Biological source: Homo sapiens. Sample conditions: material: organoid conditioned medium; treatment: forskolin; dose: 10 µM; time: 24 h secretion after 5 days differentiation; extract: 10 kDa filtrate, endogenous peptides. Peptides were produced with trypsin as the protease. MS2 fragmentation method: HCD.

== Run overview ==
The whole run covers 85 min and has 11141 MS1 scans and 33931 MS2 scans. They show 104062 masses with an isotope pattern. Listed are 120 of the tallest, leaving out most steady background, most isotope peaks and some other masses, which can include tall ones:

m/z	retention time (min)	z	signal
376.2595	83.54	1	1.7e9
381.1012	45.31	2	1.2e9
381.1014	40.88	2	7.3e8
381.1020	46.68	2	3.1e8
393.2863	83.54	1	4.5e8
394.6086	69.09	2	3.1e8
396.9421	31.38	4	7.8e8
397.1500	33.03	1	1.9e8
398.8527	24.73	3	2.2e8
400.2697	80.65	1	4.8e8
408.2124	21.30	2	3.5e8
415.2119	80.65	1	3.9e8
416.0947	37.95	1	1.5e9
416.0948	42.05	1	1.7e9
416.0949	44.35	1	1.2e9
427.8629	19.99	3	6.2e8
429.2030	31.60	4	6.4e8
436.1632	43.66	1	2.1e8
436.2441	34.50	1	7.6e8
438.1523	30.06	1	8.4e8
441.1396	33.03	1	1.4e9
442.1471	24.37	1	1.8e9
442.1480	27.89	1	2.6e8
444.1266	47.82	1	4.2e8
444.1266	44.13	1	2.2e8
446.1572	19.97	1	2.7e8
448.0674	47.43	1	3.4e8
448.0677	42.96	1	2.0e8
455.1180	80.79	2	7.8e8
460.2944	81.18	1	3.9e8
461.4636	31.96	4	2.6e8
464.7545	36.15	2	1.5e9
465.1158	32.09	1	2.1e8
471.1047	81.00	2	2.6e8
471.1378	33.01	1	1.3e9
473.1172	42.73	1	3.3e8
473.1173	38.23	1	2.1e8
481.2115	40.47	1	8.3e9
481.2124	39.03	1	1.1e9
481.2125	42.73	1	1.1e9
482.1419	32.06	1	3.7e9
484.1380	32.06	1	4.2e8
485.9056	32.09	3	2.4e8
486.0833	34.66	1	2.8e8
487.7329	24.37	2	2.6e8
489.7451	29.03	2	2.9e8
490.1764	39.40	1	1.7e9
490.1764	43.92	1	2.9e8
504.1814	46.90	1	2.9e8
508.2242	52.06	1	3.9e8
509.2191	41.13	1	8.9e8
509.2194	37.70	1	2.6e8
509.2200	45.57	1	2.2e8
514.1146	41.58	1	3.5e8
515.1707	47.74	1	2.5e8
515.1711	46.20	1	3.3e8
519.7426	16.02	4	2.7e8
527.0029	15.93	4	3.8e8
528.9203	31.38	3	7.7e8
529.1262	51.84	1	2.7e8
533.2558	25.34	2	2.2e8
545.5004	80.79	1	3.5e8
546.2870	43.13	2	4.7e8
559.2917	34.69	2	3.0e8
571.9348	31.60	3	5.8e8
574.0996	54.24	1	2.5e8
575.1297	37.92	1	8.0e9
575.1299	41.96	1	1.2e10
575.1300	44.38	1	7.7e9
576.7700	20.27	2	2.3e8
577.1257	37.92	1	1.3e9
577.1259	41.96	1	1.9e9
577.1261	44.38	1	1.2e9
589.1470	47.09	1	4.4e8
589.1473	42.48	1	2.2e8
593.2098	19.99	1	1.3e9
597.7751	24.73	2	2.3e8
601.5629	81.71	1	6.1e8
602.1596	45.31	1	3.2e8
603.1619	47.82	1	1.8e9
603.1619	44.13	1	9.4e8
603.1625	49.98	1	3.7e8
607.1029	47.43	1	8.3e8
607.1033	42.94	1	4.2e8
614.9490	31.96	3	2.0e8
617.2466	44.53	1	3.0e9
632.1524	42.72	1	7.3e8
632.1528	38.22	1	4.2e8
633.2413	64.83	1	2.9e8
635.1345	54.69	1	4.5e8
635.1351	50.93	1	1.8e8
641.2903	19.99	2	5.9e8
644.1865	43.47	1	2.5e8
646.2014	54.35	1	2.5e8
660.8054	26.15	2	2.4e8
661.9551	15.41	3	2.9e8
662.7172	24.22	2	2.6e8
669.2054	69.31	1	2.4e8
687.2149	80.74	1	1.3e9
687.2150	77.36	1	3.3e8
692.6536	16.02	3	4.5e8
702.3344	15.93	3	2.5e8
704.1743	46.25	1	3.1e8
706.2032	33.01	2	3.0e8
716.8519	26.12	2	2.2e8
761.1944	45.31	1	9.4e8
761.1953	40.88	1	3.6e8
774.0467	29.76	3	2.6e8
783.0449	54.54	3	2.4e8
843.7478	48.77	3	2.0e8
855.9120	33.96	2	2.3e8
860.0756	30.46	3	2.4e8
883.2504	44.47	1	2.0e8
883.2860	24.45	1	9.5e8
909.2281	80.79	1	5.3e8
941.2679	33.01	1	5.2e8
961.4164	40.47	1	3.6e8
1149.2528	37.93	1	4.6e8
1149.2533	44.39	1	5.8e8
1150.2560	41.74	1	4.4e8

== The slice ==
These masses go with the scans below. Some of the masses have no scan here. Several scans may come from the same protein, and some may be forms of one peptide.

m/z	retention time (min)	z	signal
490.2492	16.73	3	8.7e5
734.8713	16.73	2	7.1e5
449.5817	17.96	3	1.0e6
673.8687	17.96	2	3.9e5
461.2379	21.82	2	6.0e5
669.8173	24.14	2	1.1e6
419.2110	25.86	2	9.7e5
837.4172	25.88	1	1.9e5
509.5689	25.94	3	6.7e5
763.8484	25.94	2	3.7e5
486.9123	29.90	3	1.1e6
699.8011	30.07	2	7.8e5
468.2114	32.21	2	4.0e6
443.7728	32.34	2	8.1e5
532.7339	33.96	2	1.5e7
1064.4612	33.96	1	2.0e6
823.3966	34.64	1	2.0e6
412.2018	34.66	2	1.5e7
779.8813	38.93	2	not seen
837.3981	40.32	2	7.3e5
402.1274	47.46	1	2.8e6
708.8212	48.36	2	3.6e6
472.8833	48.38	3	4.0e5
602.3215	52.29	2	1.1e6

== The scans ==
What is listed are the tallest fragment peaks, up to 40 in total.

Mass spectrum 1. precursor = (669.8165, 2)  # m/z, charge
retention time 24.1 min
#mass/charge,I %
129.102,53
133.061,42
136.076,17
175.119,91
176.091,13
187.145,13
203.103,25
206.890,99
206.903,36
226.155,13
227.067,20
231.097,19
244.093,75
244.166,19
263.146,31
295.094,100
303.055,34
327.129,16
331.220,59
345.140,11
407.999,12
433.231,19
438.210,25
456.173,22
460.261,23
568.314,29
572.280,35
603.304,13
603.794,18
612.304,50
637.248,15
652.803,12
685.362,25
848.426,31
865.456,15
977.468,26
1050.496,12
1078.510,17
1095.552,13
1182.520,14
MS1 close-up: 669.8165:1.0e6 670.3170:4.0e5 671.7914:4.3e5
Peak identities: 175.119 [y1] | 244.093 [b2] | 331.220 [y2] | 612.304 [y9++] | 572.280 [y4-NH3] | 848.426 [y6-NH3] | 977.468 [y7-NH3] | 685.362 [y5-NH3] | 203.103 [internal TE-CO] | 460.261 [y3] | 456.173 [b4-H2O] | 227.067 [b2-NH3] | 231.097 [internal TE] | 433.231 [y6++] | 603.794 [y9-NH3++] | 1078.510 [y8-NH3] | 136.076 [imm. Y] | 327.129 [b3-H2O] | 865.456 [y6] | 637.248 [b5] | 1095.552 [y8] | 603.304 [y9-H2O++] | 345.140 [b3]
Proposed sequence: DQTEYLEERR
Conf.: fairly confident, 90%
Source protein: Heat shock protein HSP 90-beta (HSP90AB1, P08238) (or a close relative)

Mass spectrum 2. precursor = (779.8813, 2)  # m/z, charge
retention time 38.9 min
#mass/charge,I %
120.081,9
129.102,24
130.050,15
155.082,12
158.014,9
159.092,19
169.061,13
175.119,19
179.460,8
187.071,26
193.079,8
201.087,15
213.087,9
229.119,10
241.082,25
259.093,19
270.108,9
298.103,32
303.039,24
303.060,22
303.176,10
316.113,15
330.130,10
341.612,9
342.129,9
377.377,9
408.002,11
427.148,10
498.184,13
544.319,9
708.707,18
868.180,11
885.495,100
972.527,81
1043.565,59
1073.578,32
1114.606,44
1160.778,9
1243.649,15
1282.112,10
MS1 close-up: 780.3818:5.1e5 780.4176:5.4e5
Peak identities: 885.495 [y7] | 972.527 [y8] | 1043.565 [y9] | 1114.606 [y10] | 298.103 [b3-H2O] | 187.071 [b2] | 241.082 [internal EE-H2O] | 175.119 [y1] | 259.093 [internal EE] | 201.087 [internal EA] | 316.113 [b3] | 1243.649 [y11] | 169.061 [b2-H2O] | 498.184 [b5-H2O] | 303.176 [y2] | 330.130 [internal EEA] | 427.148 [b4-H2O] | 544.319 [y4]
Proposed sequence: EGEEAASPMLQIQR
Conf.: confident, 99%
Source protein: Cytoplasmic dynein 1 heavy chain 1 (DYNC1H1, Q14204)

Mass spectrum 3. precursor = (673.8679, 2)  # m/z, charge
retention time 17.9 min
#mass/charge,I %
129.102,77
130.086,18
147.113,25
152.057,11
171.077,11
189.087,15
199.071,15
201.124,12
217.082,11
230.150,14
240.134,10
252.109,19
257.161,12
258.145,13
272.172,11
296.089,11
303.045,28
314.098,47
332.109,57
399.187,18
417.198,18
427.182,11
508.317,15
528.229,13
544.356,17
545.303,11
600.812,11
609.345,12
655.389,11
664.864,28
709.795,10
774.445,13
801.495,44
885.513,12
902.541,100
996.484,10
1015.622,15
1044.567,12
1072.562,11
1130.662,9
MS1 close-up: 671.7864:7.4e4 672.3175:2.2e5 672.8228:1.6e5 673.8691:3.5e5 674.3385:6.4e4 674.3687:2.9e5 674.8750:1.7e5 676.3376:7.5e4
Peak identities: 902.541 [y7] | 129.102 [y1-H2O] | 332.109 [b3] | 314.098 [b3-H2O] | 801.495 [y6] | 664.864 [p-H2O++] | 147.113 [y1] | 130.086 [y1-NH3] | 417.198 [internal SDIT] | 544.356 [y4] | 189.087 [a2] | 199.071 [b2-H2O] | 508.317 [y8++] | 1015.622 [y8] | 230.150 [internal TK] | 258.145 [y2-NH3] | 528.229 [b5-H2O] | 1044.567 [a9] | 609.345 [y10++] | 885.513 [y7-NH3] | 257.161 [y2-H2O] | 1072.562 [b9] | 655.389 [y5-H2O] | 600.812 [b10++] | 217.082 [b2] | 427.182 [b4-H2O] | 1130.662 [y9]
Proposed sequence: ESDITKERIQK
Conf.: confident, 99%
Source protein: T-complex protein 1 subunit alpha (TCP1, P17987)

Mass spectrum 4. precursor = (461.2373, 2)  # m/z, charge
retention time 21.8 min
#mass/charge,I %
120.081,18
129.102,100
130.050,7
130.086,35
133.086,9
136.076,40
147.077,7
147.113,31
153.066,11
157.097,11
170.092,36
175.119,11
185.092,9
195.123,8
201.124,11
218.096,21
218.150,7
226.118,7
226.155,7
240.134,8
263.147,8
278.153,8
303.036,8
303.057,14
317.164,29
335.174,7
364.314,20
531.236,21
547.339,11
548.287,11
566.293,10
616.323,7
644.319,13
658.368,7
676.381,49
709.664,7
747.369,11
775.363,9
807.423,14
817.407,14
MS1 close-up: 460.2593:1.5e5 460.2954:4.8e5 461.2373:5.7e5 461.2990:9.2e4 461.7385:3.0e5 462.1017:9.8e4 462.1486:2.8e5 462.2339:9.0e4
Peak identities: 129.102 [y1-H2O] | 676.381 [y5] | 130.086 [y1-NH3] | 147.113 [y1] | 531.236 [b4] | 218.096 [a2] | 807.423 [y6] | 644.319 [b5] | 747.369 [a6] | 547.339 [y4] | 775.363 [b6] | 278.153 [y2] | 658.368 [y5-H2O] | 616.323 [a5]
Proposed sequence: NMERIMK
Conf.: confident, 99%
Source protein: Heat shock protein HSP 90-beta (HSP90AB1, P08238) (or a close relative)

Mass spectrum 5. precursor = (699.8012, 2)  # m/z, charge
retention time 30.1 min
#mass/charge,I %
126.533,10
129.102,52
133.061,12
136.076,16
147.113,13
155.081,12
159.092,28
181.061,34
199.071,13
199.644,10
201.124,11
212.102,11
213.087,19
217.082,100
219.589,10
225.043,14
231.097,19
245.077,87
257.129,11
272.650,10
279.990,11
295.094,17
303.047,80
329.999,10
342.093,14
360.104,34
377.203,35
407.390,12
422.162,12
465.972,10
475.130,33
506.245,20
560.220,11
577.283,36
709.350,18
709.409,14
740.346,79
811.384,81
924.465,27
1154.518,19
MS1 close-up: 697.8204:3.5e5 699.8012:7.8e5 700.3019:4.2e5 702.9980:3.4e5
Peak identities: 217.082 [a2] | 245.077 [b2] | 811.384 [y7] | 740.346 [y6] | 129.102 [y1-H2O] | 577.283 [y5] | 377.203 [y3] | 360.104 [b3] | 475.130 [b4] | 924.465 [y8] | 506.245 [y4] | 213.087 [internal ET-H2O] | 231.097 [internal ET] | 1154.518 [y10] | 136.076 [imm. Y] | 342.093 [b3-H2O] | 147.113 [y1]
Proposed sequence: DEDDLAYAETEK
Conf.: confident, 99%
Source protein: Cytoplasmic dynein 1 heavy chain 1 (DYNC1H1, Q14204)

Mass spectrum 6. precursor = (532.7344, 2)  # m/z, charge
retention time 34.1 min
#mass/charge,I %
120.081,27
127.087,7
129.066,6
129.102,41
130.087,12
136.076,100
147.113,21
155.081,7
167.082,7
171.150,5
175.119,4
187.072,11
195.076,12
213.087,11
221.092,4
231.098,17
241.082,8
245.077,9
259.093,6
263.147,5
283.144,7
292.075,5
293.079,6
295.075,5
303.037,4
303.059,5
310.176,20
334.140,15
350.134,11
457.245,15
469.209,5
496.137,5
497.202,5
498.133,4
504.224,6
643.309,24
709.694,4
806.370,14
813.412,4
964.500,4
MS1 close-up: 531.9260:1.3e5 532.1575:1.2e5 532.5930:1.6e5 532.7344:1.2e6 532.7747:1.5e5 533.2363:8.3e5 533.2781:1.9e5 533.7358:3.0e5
Peak identities: 136.076 [imm. Y] | 129.102 [y1-H2O] | 120.081 [imm. F] | 643.309 [y5] | 147.113 [y1] | 310.176 [y2] | 231.098 [a2] | 457.245 [y3] | 334.140 [internal GEF] | 806.370 [y6] | 130.087 [y1-NH3] | 350.134 [internal EYG] | 187.072 [internal GE] | 241.082 [b2-H2O] | 259.093 [b2] | 497.202 [internal YGEF] | 221.092 [internal YG]
Proposed sequence: EEYGEFYK
Conf.: confident, 99%
Source protein: Heat shock protein HSP 90-beta (HSP90AB1, P08238) (or a close relative)

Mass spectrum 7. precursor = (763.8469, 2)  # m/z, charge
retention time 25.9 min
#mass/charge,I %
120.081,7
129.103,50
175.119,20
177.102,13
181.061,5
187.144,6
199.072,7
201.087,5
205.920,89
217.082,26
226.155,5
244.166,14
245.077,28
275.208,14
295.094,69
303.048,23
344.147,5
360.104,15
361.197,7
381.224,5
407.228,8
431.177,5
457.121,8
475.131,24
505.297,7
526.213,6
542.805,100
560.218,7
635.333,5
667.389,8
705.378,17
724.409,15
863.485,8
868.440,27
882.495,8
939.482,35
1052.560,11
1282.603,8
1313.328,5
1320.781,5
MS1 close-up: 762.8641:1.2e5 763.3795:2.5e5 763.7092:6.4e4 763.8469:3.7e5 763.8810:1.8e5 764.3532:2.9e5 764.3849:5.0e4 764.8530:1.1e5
Relative to scan 5, the neutral mass is about 128.09 Da heavier. The peaks in common include that scan's b2, b3 and b4. Shifted by that mass: scan 5's y1 to 275.208 (y2 here), y3 to 505.297 (y4 here), y5 to 705.378 (y6 here), y6 to 868.440 (y7 here), y7 to 939.482 (y8 here).
Peak identities: 129.103 [y1-H2O] | 939.482 [y8] | 245.077 [b2] | 868.440 [y7] | 217.082 [a2] | 475.131 [b4] | 705.378 [y6] | 360.104 [b3] | 275.208 [y2] | 1052.560 [y9] | 457.121 [b4-H2O] | 505.297 [y4] | 344.147 [internal DDL] | 431.177 [internal AETE]
Proposed sequence: DEDDLAYAETEKK
Conf.: confident, 99%
Source protein: Cytoplasmic dynein 1 heavy chain 1 (DYNC1H1, Q14204)

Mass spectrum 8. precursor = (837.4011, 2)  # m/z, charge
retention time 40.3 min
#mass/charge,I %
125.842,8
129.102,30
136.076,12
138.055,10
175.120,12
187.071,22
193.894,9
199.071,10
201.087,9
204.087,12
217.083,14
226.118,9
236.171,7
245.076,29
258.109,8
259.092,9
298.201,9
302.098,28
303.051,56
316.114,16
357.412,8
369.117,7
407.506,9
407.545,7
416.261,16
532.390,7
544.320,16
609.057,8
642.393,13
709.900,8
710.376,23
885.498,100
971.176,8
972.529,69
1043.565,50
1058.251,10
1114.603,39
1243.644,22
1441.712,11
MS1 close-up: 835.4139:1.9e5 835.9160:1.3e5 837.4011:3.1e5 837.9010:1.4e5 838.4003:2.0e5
Relative to scan 2, the neutral mass is about 115.04 Da heavier. Shared peaks include that scan's y1, y4, y7, y8, y9, y10 and y11.
Peak identities: 885.498 [y7] | 972.529 [y8] | 1043.565 [y9] | 1114.603 [y10] | 245.076 [b2] | 302.098 [b3] | 187.071 [internal EG] | 1243.644 [y11] | 316.114 [internal EGE] | 544.320 [y4] | 416.261 [y3] | 217.083 [a2] | 175.120 [y1] | 259.092 [internal EE] | 201.087 [internal EA]
Proposed sequence: DEGEEAASPMLQIQR
Conf.: confident, 99%
Source protein: Cytoplasmic dynein 1 heavy chain 1 (DYNC1H1, Q14204)

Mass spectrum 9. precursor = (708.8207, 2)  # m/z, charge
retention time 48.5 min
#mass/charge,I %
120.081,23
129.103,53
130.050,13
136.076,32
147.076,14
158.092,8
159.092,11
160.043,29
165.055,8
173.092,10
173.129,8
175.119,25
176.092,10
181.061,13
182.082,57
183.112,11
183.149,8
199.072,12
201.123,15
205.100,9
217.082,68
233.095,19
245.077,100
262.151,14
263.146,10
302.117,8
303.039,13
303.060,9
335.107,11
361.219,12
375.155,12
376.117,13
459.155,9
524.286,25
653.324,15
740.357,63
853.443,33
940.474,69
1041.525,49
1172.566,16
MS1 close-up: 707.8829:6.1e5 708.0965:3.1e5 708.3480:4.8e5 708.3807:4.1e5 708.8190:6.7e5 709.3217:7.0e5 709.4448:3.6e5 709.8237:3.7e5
Peak identities: 245.077 [b2] | 940.474 [y8] | 217.082 [a2] | 740.357 [y6] | 1041.525 [y9] | 853.443 [y7] | 136.076 [imm. Y] | 175.119 [y1] | 524.286 [y4] | 233.095 [internal MT] | 1172.566 [y10] | 653.324 [y5] | 201.123 [internal SL] | 262.151 [y2] | 376.117 [b3] | 361.219 [y3] | 183.112 [internal SL-H2O] | 459.155 [b4-H2O] | 205.100 [internal MT-CO] | 173.129 [internal SL-CO] | 158.092 [y1-NH3]
Proposed sequence: DEMTSLSEYVSR
Conf.: confident, 99%
Source protein: Heat shock protein HSP 90-beta (HSP90AB1, P08238)

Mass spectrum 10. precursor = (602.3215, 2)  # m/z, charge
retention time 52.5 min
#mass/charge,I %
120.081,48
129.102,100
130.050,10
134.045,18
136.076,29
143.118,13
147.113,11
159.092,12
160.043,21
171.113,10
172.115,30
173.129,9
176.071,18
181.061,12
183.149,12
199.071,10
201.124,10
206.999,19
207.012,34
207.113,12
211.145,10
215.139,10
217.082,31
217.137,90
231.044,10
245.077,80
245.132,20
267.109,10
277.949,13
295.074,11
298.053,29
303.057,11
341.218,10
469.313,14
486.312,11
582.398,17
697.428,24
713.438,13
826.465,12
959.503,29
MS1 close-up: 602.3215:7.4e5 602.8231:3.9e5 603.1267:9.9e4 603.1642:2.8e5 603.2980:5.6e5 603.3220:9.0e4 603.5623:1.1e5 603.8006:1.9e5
Peak identities: 217.137 [a2] | 245.077 [y2-H2O] | 959.503 [y9] | 245.132 [b2] | 134.045 [y1] | 713.438 [b7] | 486.312 [b4] | 341.218 [internal LGLG]
Proposed sequence: MIKLGLGIDED
Conf.: leaning, 75%
Source protein: Heat shock protein HSP 90-beta (HSP90AB1, P08238) (or a close relative), if the peptide is right

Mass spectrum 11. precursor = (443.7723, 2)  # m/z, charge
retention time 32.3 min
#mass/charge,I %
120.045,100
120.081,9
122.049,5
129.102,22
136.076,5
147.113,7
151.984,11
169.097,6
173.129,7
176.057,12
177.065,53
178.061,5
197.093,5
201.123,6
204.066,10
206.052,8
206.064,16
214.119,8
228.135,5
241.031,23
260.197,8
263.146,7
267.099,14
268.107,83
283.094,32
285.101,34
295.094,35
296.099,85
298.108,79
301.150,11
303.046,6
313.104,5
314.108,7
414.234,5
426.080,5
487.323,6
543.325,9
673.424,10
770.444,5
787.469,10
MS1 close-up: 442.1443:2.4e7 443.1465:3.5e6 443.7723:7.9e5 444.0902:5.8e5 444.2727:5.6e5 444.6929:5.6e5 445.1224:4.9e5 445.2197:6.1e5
Peak identities: 129.102 [y1-H2O] | 301.150 [b3] | 673.424 [y6] | 787.469 [y7] | 260.197 [y2] | 214.119 [b2] | 147.113 [y1] | 487.323 [y4] | 197.093 [b2-NH3] | 770.444 [y7-NH3]
Proposed sequence: VNSVNILK
Conf.: fairly confident, 90%
Source protein: T-complex protein 1 subunit alpha (TCP1, P17987)

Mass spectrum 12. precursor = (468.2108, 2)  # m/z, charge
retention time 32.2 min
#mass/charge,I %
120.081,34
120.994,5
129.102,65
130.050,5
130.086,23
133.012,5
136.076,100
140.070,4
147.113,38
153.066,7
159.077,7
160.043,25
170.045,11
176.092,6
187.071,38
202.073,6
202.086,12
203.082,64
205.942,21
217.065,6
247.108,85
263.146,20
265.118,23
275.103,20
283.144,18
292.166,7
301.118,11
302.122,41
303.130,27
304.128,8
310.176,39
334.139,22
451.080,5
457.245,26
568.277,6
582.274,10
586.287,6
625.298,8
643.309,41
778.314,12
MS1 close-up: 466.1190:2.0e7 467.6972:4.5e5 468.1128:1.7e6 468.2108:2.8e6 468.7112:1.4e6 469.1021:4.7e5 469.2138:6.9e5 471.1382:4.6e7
Against scan 6, this peptide measures about 129.05 Da lighter. Recurring here: that scan's y1, y2, y3 and y5.
Peak identities: 136.076 [imm. Y] | 129.102 [y1-H2O] | 643.309 [y5] | 310.176 [y2] | 147.113 [y1] | 120.081 [imm. F] | 457.245 [y3] | 265.118 [a2] | 130.086 [y1-NH3] | 334.139 [internal GEF] | 275.103 [b2-H2O] | 625.298 [y5-H2O] | 292.166 [y2-H2O] | 586.287 [y4] | 568.277 [y4-H2O]
Proposed sequence: EYGEFYK
Conf.: confident, 99%
Source protein: Heat shock protein HSP 90-beta (HSP90AB1, P08238) (or a close relative)

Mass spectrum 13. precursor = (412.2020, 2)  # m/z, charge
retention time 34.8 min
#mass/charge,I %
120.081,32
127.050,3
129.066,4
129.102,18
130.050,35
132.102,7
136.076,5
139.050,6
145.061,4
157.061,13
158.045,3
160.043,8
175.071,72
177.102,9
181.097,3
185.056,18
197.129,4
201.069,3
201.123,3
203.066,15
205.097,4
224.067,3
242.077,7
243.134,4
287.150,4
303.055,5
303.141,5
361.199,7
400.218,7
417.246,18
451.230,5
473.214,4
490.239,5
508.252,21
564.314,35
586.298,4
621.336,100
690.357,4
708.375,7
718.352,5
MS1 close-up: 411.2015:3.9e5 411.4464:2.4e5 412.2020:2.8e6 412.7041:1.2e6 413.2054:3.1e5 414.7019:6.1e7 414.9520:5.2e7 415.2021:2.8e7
Peak identities: 621.336 [y5] | 175.071 [a2] | 564.314 [y4] | 120.081 [imm. F] | 417.246 [y3] | 185.056 [b2-H2O] | 203.066 [b2] | 177.102 [internal GF-CO] | 708.375 [y6] | 242.077 [b3-H2O] | 400.218 [y3-NH3] | 205.097 [internal GF] | 243.134 [internal LE] | 690.357 [y6-H2O] | 145.061 [internal SG] | 127.050 [internal SG-H2O]
Proposed sequence: DSGFLER
Conf.: confident, 98%
Source protein: Cytoplasmic dynein 1 heavy chain 1 (DYNC1H1, Q14204)

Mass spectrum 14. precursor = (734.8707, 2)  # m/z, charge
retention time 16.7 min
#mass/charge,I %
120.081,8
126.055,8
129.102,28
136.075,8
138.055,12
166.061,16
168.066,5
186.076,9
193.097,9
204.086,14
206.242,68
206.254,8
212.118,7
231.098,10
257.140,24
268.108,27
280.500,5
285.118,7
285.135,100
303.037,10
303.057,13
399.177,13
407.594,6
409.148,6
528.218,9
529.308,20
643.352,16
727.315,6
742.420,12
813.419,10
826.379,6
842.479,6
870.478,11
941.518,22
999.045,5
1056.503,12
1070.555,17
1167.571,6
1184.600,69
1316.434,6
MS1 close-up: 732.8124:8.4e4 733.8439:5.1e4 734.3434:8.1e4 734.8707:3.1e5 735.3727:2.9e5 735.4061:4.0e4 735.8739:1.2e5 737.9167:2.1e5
Peak identities: 285.135 [b2] | 1184.600 [y10] | 129.102 [y1-H2O] | 257.140 [a2] | 941.518 [y8] | 529.308 [y4] | 1070.555 [y9] | 643.352 [y5] | 399.177 [b3] | 742.420 [y6] | 870.478 [y7] | 528.218 [b4] | 120.081 [imm. F] | 1167.571 [y10-NH3] | 826.379 [b7] | 727.315 [b6]
Proposed sequence: FHNEAQVNPERK
Conf.: confident, 99%
Source protein: T-complex protein 1 subunit alpha (TCP1, P17987)

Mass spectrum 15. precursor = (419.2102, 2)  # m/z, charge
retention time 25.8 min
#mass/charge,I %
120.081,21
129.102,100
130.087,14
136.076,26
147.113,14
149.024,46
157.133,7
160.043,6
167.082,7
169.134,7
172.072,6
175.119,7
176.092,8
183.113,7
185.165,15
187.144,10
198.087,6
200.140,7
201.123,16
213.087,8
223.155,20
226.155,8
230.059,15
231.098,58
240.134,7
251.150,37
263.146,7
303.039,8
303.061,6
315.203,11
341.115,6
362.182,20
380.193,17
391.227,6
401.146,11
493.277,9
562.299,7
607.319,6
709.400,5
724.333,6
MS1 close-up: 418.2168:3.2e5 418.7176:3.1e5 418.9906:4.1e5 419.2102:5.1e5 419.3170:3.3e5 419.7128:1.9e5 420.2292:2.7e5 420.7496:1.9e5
Peak identities: 231.098 [y2] | 251.150 [b2] | 223.155 [a2] | 362.182 [b3-H2O] | 380.193 [b3] | 493.277 [b4] | 213.087 [y2-H2O] | 607.319 [b5]
Proposed sequence: HLEINPD
Conf.: fairly confident, 90%
Source protein: Heat shock protein HSP 90-beta (HSP90AB1, P08238) (or a close relative)

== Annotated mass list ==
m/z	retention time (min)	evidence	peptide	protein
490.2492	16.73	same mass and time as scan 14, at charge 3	FHNEAQVNPERK	TCP1
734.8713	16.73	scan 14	FHNEAQVNPERK	TCP1
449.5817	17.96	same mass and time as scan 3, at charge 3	ESDITKERIQK	TCP1
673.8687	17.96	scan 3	ESDITKERIQK	TCP1
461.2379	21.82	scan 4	NMERIMK	HSP90AB1 (or a close relative)
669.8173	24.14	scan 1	DQTEYLEERR	HSP90AB1 (or a close relative)
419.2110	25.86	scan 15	HLEINPD	HSP90AB1 (or a close relative)
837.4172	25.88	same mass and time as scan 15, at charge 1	HLEINPD	HSP90AB1 (or a close relative)
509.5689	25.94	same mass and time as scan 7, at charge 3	DEDDLAYAETEKK	DYNC1H1
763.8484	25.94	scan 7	DEDDLAYAETEKK	DYNC1H1
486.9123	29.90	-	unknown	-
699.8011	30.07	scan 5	DEDDLAYAETEK	DYNC1H1
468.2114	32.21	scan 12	EYGEFYK	HSP90AB1 (or a close relative)
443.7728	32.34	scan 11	VNSVNILK	TCP1
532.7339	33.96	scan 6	EEYGEFYK	HSP90AB1 (or a close relative)
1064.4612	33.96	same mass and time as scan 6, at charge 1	EEYGEFYK	HSP90AB1 (or a close relative)
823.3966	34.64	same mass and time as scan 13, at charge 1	DSGFLER	DYNC1H1
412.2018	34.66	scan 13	DSGFLER	DYNC1H1
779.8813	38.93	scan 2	EGEEAASPMLQIQR	DYNC1H1
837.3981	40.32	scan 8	DEGEEAASPMLQIQR	DYNC1H1
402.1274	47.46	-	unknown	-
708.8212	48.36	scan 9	DEMTSLSEYVSR	HSP90AB1
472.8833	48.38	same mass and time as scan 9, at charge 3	DEMTSLSEYVSR	HSP90AB1
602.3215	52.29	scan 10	MIKLGLGIDED (uncertain)	HSP90AB1 (or a close relative), if the peptide is right

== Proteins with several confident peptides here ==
- Scans 1, 4, 6, 9, 12 and 15: 6 peptides of Heat shock protein HSP 90-beta (HSP90AB1, P08238). These scans cover residues 188-197, 299-306, 464-475, 601-607 and 625-631 of its 724 residues. 5 of the peptides could also come from a close relative. Scan 10 may belong here too.
- Scans 2, 5, 7, 8 and 13: 5 peptides of Cytoplasmic dynein 1 heavy chain 1 (DYNC1H1, Q14204). These scans cover residues 2403-2417, 3001-3007 and 4351-4363 of its 4646 residues.
- Scans 3, 11 and 14: 3 peptides of T-complex protein 1 subunit alpha (TCP1, P17987). These scans cover residues 192-199, 267-277 and 470-481 of its 556 residues.